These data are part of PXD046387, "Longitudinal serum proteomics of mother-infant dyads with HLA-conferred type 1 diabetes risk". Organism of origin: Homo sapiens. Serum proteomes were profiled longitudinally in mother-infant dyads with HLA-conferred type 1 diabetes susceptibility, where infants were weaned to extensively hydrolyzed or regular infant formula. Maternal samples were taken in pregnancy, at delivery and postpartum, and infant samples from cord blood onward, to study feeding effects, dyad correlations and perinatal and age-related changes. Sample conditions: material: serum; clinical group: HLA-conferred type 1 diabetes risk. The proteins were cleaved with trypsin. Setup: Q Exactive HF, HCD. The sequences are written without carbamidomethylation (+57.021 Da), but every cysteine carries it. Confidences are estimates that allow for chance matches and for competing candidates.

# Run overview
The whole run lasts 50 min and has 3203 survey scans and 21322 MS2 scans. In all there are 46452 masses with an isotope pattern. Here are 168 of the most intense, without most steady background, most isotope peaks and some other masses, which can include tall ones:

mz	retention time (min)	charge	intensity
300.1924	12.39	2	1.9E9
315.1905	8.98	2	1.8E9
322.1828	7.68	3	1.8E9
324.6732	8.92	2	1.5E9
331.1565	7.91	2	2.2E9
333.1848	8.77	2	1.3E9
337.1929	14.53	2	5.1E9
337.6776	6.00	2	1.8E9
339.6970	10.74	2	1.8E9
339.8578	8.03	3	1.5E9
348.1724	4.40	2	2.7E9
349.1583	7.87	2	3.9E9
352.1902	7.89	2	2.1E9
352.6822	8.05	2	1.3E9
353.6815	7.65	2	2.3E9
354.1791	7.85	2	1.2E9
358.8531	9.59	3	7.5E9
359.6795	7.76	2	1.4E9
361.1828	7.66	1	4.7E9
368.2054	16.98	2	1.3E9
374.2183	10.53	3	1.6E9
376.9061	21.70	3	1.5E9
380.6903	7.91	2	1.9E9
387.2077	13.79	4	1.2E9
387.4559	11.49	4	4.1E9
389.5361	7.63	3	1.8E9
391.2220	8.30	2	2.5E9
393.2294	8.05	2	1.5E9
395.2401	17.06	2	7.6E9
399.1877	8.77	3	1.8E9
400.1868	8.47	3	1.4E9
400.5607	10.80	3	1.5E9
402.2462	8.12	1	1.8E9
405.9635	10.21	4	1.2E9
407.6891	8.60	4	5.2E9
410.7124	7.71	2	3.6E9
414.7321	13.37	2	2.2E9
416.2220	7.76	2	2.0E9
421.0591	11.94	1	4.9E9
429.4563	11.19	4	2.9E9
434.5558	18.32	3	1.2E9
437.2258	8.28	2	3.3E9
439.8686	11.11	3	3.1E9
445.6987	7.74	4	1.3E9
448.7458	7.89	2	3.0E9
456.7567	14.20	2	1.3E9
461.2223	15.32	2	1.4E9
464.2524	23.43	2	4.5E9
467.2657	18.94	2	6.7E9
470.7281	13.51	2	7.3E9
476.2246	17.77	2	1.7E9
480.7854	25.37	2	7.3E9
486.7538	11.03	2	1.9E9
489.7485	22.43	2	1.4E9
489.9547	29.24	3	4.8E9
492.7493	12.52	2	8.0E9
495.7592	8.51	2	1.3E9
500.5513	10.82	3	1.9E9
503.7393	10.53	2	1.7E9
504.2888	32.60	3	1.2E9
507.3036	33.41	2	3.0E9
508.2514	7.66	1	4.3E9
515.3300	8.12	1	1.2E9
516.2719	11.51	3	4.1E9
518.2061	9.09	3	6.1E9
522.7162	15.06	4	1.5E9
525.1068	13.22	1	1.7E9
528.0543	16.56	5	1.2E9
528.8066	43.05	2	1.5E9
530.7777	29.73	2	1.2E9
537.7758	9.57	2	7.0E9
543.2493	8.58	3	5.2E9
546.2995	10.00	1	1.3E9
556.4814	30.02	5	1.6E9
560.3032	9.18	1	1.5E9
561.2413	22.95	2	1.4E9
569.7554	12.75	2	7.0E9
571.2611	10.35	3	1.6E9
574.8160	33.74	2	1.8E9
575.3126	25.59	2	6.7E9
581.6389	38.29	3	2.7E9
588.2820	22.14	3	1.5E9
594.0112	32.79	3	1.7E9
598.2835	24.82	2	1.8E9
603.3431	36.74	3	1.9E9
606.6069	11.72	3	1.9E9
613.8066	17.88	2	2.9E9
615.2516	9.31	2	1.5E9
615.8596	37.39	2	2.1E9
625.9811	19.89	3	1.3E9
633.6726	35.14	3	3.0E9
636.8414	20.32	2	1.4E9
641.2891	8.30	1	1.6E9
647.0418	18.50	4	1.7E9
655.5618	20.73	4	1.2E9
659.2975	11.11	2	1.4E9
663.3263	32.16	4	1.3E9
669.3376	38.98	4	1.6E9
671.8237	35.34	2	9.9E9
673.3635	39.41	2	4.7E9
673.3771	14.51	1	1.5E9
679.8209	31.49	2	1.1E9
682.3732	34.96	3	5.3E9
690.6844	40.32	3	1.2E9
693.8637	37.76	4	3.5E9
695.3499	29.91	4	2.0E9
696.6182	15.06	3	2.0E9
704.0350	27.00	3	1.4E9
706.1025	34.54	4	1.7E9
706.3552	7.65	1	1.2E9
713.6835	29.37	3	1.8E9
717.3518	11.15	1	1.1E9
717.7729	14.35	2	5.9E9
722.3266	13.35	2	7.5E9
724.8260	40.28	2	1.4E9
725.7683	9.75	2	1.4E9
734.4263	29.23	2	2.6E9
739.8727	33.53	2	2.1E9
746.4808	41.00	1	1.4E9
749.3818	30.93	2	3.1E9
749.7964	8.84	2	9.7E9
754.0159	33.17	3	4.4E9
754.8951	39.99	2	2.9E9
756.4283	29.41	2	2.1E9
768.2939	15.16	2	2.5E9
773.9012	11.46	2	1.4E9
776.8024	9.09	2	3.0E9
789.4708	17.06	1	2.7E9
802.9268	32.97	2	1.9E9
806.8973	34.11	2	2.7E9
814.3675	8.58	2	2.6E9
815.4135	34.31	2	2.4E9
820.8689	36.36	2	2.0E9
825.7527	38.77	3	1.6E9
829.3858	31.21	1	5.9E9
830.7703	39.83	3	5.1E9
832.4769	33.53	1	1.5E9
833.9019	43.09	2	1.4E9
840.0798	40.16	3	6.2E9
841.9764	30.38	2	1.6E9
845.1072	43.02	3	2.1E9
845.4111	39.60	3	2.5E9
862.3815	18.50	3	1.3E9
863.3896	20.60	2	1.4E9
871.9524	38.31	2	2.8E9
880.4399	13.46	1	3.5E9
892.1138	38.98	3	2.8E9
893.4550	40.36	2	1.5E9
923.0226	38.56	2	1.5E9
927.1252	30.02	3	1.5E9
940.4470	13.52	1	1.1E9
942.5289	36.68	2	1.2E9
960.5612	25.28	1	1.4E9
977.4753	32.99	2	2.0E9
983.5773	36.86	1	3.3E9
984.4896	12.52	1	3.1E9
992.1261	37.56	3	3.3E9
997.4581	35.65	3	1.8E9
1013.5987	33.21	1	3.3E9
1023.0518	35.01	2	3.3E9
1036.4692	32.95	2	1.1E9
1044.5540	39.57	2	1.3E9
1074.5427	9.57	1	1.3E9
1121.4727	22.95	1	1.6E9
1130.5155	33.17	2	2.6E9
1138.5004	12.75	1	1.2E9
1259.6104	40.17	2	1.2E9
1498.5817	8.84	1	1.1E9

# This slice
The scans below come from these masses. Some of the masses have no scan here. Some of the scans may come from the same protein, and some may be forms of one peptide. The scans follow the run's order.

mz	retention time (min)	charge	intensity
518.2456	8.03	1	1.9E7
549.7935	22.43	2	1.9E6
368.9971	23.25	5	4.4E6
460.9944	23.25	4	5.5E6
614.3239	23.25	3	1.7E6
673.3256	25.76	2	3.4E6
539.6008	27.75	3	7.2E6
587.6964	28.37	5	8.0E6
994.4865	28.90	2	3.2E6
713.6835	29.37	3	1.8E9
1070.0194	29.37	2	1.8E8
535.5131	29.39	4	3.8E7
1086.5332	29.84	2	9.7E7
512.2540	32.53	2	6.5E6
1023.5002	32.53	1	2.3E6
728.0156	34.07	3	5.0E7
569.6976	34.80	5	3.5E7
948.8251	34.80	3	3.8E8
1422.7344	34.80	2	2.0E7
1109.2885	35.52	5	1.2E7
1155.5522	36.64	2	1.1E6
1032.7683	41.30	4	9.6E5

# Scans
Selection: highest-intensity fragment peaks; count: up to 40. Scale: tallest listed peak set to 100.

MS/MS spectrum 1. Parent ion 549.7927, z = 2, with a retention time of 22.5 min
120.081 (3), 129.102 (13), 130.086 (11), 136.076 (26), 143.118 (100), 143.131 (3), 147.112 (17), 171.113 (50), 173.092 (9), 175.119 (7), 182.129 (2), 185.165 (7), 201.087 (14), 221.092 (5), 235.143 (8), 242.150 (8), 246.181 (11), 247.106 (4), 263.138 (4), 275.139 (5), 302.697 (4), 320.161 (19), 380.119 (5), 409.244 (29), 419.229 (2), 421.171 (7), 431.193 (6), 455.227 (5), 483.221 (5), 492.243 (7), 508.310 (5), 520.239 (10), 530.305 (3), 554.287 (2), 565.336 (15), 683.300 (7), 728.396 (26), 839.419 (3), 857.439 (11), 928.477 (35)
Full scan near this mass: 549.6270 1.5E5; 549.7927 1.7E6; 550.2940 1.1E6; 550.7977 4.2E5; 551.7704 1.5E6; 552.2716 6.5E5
Assignment: AVAEYGVYVK
ID confidence: 0.99
What each peak is: y1 147.112, y2 246.181, y3 409.244, y4 508.310, y5 565.336, y6 728.396, y7 857.439, y8 928.477, b2 171.113, b3 242.150, y1-H2O 129.102, y1-NH3 130.086, a2 143.118, int AE-CO 173.092, int AE 201.087, int YG 221.092, int VY-CO 235.143, int VY 263.138, int YGV 320.161, int GVYV 419.229, int AEYG 421.171, int YGVY 483.221, Y immonium 136.076

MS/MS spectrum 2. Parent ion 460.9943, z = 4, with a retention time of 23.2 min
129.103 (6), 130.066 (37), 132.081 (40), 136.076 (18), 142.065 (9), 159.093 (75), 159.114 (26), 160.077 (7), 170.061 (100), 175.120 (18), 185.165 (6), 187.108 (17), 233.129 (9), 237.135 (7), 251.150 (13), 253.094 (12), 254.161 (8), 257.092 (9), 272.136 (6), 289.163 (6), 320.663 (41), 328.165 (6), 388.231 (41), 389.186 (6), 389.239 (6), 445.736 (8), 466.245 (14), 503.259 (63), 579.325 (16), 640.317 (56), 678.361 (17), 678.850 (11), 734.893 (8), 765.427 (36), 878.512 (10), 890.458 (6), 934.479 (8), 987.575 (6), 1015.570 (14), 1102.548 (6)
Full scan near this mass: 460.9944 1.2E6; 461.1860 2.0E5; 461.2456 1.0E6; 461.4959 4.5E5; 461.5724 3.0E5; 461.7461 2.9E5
Assignment: WSVLPRPDLHHDVNR
ID confidence: 0.99
What each peak is: y1 175.120, y2 289.163, y3 388.231, y4 503.259, y5 640.317, y5^2 320.663, y7 890.458, y7^2 445.736, y9 1102.548, y12^2 734.893, y2-NH3 272.136, b8-NH3 934.479, int SV-CO 159.114, int SV 187.108, int LH 251.150, int HD 253.094, int PR 254.161, int PRPD 466.245, int PRPDL 579.325, W immonium 159.093

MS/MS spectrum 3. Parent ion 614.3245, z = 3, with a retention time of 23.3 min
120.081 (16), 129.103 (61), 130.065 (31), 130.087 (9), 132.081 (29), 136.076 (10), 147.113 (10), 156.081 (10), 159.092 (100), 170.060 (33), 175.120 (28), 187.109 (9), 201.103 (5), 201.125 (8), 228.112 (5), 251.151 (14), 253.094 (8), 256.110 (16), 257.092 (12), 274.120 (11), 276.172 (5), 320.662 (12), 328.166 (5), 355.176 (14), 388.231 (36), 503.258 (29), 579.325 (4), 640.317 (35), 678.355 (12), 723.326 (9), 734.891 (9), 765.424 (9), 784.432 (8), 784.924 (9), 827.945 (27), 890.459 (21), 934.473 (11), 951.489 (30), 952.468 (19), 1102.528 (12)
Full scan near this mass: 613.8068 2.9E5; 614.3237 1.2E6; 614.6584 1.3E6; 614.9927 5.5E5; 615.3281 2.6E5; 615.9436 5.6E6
The same neutral mass as scan 2, at another charge and at about the same time. Shared peaks include that scan's y1, y3, y4, y5, y5^2, y7, y9 and y12^2.
Assignment: WSVLPRPDLHHDVNR
ID confidence: 0.99
What each peak is: y1 175.120, y3 388.231, y4 503.258, y5 640.317, y5^2 320.662, y7 890.459, y9 1102.528, y11^2 678.355, y12^2 734.891, y13^2 784.432, y14^2 827.945, b2 274.120, b2-H2O 256.110, b3-H2O 355.176, b8-NH3 934.473, int SV 187.109, int LH 251.151, int HD 253.094, int PRPDL 579.325, W immonium 159.092

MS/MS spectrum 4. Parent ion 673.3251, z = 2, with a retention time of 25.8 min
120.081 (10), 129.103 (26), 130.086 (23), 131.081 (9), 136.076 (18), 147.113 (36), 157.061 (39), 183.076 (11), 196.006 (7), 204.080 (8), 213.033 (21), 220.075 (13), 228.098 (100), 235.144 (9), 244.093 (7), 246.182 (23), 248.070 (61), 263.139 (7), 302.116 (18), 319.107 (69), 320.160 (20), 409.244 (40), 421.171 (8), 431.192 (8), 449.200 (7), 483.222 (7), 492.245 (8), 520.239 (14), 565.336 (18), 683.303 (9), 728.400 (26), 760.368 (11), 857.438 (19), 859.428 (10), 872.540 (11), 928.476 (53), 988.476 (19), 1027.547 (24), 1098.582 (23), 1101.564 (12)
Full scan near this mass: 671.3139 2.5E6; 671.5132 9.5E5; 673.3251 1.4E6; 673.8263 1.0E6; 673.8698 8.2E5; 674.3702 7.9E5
Relative to scan 1, this peptide measures about 247.06 Da heavier. Recurring here: scan 1's y1, y2, y3, y5, y6, y7 and y8.
Assignment: SCAVAEYGVYVK
ID confidence: 0.99
What each peak is: y1 147.113, y2 246.182, y3 409.244, y5 565.336, y6 728.400, y7 857.438, y8 928.476, y9 1027.547, y10 1098.582, b2 248.070, b3 319.107, y1-H2O 129.103, y1-NH3 130.086, a2 220.075, int VY-CO 235.144, int VY 263.139, int YGV 320.160, int AEYG 421.171, int EYGV 449.200, int YGVY 483.222, Y immonium 136.076

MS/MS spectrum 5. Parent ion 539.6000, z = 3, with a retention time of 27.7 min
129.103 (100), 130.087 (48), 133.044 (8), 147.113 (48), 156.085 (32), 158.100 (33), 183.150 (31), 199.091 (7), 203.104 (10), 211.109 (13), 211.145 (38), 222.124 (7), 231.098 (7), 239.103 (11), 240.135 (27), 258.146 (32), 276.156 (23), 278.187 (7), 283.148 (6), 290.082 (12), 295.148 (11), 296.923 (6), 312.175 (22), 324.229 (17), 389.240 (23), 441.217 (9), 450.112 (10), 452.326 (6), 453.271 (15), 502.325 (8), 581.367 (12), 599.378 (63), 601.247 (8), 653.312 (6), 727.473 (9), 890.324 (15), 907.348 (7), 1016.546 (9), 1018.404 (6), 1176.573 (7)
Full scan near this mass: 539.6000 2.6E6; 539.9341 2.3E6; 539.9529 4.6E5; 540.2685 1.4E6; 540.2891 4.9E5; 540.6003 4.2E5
Assignment: unidentified

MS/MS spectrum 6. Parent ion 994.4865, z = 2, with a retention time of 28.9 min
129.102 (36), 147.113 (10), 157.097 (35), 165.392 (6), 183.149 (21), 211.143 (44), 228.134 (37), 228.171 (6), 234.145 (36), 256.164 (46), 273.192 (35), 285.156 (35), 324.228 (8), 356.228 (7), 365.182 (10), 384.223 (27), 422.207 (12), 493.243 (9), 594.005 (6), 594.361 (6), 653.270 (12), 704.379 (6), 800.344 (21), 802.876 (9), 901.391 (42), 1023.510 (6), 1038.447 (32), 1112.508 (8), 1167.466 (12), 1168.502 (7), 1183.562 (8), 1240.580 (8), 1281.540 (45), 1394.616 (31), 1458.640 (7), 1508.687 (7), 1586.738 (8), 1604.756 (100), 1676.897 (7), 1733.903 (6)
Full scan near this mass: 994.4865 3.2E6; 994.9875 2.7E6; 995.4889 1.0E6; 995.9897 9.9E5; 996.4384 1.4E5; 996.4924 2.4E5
Assignment: VGVQPILNEHTFCAGMSK
ID confidence: 0.99
What each peak is: y1 147.113, y2 234.145, y3 365.182, y4 422.207, y5 493.243, y6 653.270, y7 800.344, y8 901.391, y9 1038.447, y11 1281.540, y12 1394.616, y14 1604.756, y14^2 802.876, b2 157.097, b3 256.164, b4 384.223, b6 594.361, y14-H2O 1586.738, a2 129.102, a3 228.171, a4 356.228, int PI-CO 183.149, int PI 211.143, int VQ 228.134, int GVQ 285.156, int PIL 324.228

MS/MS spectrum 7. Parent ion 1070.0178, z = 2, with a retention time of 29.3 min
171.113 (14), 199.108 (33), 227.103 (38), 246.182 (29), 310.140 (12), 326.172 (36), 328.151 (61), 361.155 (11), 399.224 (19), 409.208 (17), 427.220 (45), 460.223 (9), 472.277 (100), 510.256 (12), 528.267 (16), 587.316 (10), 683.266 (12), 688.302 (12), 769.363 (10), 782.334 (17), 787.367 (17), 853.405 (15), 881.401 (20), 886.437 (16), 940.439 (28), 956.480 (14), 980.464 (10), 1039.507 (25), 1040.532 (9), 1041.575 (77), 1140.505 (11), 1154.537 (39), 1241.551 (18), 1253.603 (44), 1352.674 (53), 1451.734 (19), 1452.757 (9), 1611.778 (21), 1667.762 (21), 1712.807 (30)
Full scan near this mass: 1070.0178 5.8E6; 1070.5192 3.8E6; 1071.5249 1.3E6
Assignment: TPEVTCVVVDVSHEDPEVK
ID confidence: 0.99
What each peak is: y2 246.182, y4 472.277, y7 853.405, y8 940.439, y9 1039.507, y10 1154.537, y11 1253.603, y12 1352.674, y13 1451.734, y14 1611.778, y15 1712.807, b2 199.108, b3 328.151, b4 427.220, b5 528.267, b6 688.302, b7 787.367, b8 886.437, b15 1667.762, b3-H2O 310.140, b4-H2O 409.208, b5-H2O 510.256, b7-H2O 769.363, a2 171.113, a4 399.224, int PE 227.103, int PEV 326.172, int VTC 361.155, int VTCV 460.223

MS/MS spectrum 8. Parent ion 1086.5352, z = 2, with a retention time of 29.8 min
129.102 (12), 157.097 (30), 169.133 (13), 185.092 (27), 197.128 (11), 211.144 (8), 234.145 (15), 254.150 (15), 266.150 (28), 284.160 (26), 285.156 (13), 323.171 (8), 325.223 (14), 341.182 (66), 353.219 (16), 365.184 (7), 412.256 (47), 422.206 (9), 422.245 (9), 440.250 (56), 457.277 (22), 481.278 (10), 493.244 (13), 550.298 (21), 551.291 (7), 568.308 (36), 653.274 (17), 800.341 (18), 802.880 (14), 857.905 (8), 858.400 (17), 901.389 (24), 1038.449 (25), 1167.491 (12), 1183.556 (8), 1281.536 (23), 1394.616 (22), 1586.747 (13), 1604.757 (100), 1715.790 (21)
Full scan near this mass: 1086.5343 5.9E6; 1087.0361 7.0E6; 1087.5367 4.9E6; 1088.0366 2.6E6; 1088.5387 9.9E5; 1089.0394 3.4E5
Relative to scan 6, this peptide measures about 184.10 Da heavier. Shared peaks include that scan's y6, y7, y8, y9, y11, y12, y14 and y14^2. Shifted by that mass: scan 6's b3 to 440.250 (b5 here), b4 to 568.308 (b6 here).
Assignment: SPVGVQPILNEHTFCAGMSK
ID confidence: 0.99
What each peak is: y2 234.145, y3 365.184, y4 422.206, y5 493.244, y6 653.274, y7 800.341, y8 901.389, y9 1038.449, y10 1167.491, y11 1281.536, y12 1394.616, y14 1604.757, y14^2 802.880, b2 185.092, b3 284.160, b4 341.182, b5 440.250, b6 568.308, y1-H2O 129.102, y14-H2O 1586.747, y15-NH3 1715.790, y15-H2O^2 857.905, y15-NH3^2 858.400, b3-H2O 266.150, b4-H2O 323.171, b6-H2O 550.298, a2 157.097, a5 412.256, int PV-CO 169.133, int PV 197.128, int PI 211.144, int PVG 254.150, int GVQ 285.156, int PVGV 353.219, int PVGVQ 481.278

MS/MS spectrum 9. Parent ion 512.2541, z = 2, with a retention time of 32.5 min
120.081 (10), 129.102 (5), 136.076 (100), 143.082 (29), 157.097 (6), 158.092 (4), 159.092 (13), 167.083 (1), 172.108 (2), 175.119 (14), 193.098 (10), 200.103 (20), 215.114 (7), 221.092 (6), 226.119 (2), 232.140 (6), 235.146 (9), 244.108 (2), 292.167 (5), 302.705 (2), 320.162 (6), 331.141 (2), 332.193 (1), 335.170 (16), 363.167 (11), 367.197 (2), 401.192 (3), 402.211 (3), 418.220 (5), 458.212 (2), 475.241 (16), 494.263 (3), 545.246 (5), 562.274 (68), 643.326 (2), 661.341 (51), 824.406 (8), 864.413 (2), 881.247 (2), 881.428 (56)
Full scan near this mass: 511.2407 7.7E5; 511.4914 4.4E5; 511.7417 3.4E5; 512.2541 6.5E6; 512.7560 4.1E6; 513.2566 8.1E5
Assignment: [+43.0058]-VGYVSGWGR
ID confidence: 0.85
What each peak is: y1 175.119, y2 232.140, y3 418.220, y4 475.241, y5 562.274, y6 661.341, y7 824.406, y8 881.428, b1 143.082, b2 200.103, b3 363.167, y1-NH3 158.092, y2-NH3 215.114, y3-NH3 401.192, y4-NH3 458.212, y5-NH3 545.246, y6-H2O 643.326, a2 172.108, a3 335.170, int GY-CO 193.098, int GY 221.092, int GW 244.108, int GYV 320.162, int SGW 331.141, Y immonium 136.076, W immonium 159.092

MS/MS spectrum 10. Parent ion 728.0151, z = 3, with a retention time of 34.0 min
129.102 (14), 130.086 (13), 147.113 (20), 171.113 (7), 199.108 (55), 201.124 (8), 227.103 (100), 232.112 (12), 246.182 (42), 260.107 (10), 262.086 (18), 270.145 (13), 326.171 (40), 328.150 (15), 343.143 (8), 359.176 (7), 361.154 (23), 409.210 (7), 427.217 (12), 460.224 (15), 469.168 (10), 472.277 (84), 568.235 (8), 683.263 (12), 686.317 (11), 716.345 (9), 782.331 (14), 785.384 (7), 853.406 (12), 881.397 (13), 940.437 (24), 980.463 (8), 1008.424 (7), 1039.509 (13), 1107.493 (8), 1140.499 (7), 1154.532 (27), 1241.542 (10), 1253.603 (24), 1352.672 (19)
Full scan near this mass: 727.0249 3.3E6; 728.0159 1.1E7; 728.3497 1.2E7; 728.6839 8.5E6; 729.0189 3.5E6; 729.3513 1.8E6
Assignment: no reliable match

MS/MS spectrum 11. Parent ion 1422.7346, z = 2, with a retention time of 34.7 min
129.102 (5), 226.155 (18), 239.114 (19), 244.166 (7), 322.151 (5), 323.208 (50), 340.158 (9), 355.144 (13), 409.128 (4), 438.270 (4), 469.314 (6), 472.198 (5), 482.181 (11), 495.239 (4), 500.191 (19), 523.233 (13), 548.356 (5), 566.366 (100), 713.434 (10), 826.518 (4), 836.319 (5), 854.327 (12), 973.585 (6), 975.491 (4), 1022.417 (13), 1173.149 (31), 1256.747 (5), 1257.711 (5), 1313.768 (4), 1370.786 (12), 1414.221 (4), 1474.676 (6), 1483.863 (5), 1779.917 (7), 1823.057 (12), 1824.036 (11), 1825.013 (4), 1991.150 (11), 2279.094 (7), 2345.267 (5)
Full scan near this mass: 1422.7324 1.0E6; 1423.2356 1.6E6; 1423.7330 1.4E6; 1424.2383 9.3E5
Assignment: THTCPPCPAPELLGGPSVFLFPPKPK
ID confidence: 0.99
What each peak is: y2 244.166, y4 469.314, y5 566.366, y6 713.434, y7 826.518, y8 973.585, y11 1256.747, y12 1313.768, y13 1370.786, y14 1483.863, y17 1823.057, y19 1991.150, y22 2345.267, y22^2 1173.149, b2 239.114, b3 340.158, b4 500.191, b7 854.327, b9 1022.417, b13 1474.676, b21 2279.094, y1-H2O 129.102, y2-H2O 226.155, b3-H2O 322.151, b4-H2O 482.181, b7-H2O 836.319, a4 472.198, prec-NH3^2 1414.221, int PPK 323.208, int CPP 355.144, int PPCPA 523.233

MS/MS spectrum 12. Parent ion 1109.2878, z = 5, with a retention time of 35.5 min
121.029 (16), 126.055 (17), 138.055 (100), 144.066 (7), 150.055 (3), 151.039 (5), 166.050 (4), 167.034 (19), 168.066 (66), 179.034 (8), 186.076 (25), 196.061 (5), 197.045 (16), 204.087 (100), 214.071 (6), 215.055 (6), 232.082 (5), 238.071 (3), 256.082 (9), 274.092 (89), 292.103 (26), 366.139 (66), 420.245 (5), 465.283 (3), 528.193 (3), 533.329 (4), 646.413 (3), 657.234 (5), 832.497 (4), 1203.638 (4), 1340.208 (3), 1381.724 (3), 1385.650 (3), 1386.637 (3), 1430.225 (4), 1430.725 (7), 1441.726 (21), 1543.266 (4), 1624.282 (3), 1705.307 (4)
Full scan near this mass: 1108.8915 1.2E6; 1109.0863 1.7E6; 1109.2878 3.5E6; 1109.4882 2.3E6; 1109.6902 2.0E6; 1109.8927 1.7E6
Assignment: MVSHHN[+2861.0001]LTTGATLINEQWLLTTAK via the M+2 peak
ID confidence: 0.90
What each peak is: y4 420.245, y5 533.329, y6 646.413, y7 832.497, y10 1203.638, oxonium HexNAc fragment 138.055, oxonium HexNAc fragment 144.066, oxonium HexNAc-2H2O 168.066, oxonium HexNAc-H2O 186.076, oxonium HexNAc 204.087, oxonium NeuAc-H2O 274.092, oxonium NeuAc 292.103, oxonium HexHexNAc 366.139, oxonium Hex2HexNAc 528.193, oxonium HexHexNAcNeuAc 657.234, Y0^2 1340.208, Y2^2 1543.266

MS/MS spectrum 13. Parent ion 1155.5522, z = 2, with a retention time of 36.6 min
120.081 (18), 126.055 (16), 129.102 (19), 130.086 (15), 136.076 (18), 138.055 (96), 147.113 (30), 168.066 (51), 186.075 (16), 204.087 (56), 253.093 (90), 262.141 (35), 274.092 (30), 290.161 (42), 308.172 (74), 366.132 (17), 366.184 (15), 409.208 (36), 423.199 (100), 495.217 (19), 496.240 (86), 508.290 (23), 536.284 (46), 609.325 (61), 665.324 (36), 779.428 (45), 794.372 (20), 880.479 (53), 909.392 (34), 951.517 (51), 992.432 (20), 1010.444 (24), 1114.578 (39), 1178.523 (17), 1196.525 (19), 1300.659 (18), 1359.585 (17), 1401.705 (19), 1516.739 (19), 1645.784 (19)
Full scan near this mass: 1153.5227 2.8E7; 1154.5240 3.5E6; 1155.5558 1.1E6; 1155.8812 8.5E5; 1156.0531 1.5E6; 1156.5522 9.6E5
Assignment: AVHDLEEDTWYATGILSFDK
ID confidence: 0.99
What each peak is: y1 147.113, y2 262.141, y3 409.208, y4 496.240, y5 609.325, y7 779.428, y8 880.479, y9 951.517, y10 1114.578, y11 1300.659, y12 1401.705, y13 1516.739, y14 1645.784, b3 308.172, b4 423.199, b5 536.284, b6 665.324, b7 794.372, b8 909.392, b9 1010.444, b10 1196.525, b11 1359.585, y1-H2O 129.102, y1-NH3 130.086, b3-H2O 290.161, b9-H2O 992.432, b10-H2O 1178.523, a5 508.290, int HD 253.093, int HDLE 495.217, F immonium 120.081, Y immonium 136.076

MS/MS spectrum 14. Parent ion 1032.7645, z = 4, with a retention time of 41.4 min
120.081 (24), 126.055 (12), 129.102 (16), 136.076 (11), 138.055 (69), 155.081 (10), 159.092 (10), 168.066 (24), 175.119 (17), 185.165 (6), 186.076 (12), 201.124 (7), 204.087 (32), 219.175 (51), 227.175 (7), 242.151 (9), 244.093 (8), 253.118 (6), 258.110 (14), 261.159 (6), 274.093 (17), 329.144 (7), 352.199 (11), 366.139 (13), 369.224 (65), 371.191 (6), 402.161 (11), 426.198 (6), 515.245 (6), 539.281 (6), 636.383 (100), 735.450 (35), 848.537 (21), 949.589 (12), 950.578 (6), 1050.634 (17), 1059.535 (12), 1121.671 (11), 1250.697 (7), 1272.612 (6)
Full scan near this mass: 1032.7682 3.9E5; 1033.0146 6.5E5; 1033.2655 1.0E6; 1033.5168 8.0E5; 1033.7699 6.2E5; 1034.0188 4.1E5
Assignment: ASQDIDDDMNWYQQKPGEAAIFIIQEATTLVPGIPPR
ID confidence: 0.90
What each peak is: y1 175.119, y3 369.224, y6 636.383, y7 735.450, y8 848.537, y9 949.589, y10 1050.634, y11 1121.671, y12 1250.697, b4 402.161, b5 515.245, y3-NH3 352.199, int PG 155.081, int II 227.175, int IQ 242.151, int QD 244.093, int QE 258.110, int IF 261.159, int QEA 329.144, int IQE 371.191, int PGEAA 426.198, int PGEAAI 539.281, F immonium 120.081, Y immonium 136.076, W immonium 159.092

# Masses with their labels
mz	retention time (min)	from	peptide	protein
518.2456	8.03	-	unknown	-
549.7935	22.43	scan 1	AVAEYGVYVK	HP (or a close relative)
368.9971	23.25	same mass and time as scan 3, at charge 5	WSVLPRPDLHHDVNR	ATRN
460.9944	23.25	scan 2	WSVLPRPDLHHDVNR	ATRN
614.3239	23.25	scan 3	WSVLPRPDLHHDVNR	ATRN
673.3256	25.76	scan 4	SCAVAEYGVYVK	HP (or a close relative)
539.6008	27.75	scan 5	unknown	-
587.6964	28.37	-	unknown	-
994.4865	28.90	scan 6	VGVQPILNEHTFCAGMSK	HP
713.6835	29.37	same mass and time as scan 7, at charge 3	TPEVTCVVVDVSHEDPEVK	Immunoglobulin gamma-1 heavy chain (P0DOX5) (or a close relative)
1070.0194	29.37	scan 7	TPEVTCVVVDVSHEDPEVK	Immunoglobulin gamma-1 heavy chain (P0DOX5) (or a close relative)
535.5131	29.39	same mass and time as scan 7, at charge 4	TPEVTCVVVDVSHEDPEVK	Immunoglobulin gamma-1 heavy chain (P0DOX5) (or a close relative)
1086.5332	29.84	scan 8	SPVGVQPILNEHTFCAGMSK	HP
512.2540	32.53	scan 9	[+43.0058]-VGYVSGWGR	HP
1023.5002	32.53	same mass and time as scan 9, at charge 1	[+43.0058]-VGYVSGWGR	HP
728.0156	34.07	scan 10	unknown	-
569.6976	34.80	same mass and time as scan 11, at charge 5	THTCPPCPAPELLGGPSVFLFPPKPK	Immunoglobulin gamma-1 heavy chain (P0DOX5) (or a close relative)
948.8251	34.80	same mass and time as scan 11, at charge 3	THTCPPCPAPELLGGPSVFLFPPKPK	Immunoglobulin gamma-1 heavy chain (P0DOX5) (or a close relative)
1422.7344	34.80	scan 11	THTCPPCPAPELLGGPSVFLFPPKPK	Immunoglobulin gamma-1 heavy chain (P0DOX5) (or a close relative)
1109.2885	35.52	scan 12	MVSHHN[+2861.0001]LTTGATLINEQWLLTTAK via the M+2 peak	HP (or a close relative)
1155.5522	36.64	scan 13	AVHDLEEDTWYATGILSFDK	HP
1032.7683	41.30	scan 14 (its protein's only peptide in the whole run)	ASQDIDDDMNWYQQKPGEAAIFIIQEATTLVPGIPPR	IGKV5-2 (rests on one peptide)

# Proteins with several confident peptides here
- Scans 1, 4, 6, 8, 9, 12 and 13: 7 peptides of Haptoglobin (HP, P00738). These scans cover residues 179-202, 278-286, 326-345 and 360-391 of its 406 residues. 3 of the peptides could also come from a close relative.
- Scans 7 and 11: 2 peptides of Immunoglobulin gamma-1 heavy chain (P0DOX5). These scans cover residues 225-250 and 258-276 of its 449 residues. Each could also come from a close relative.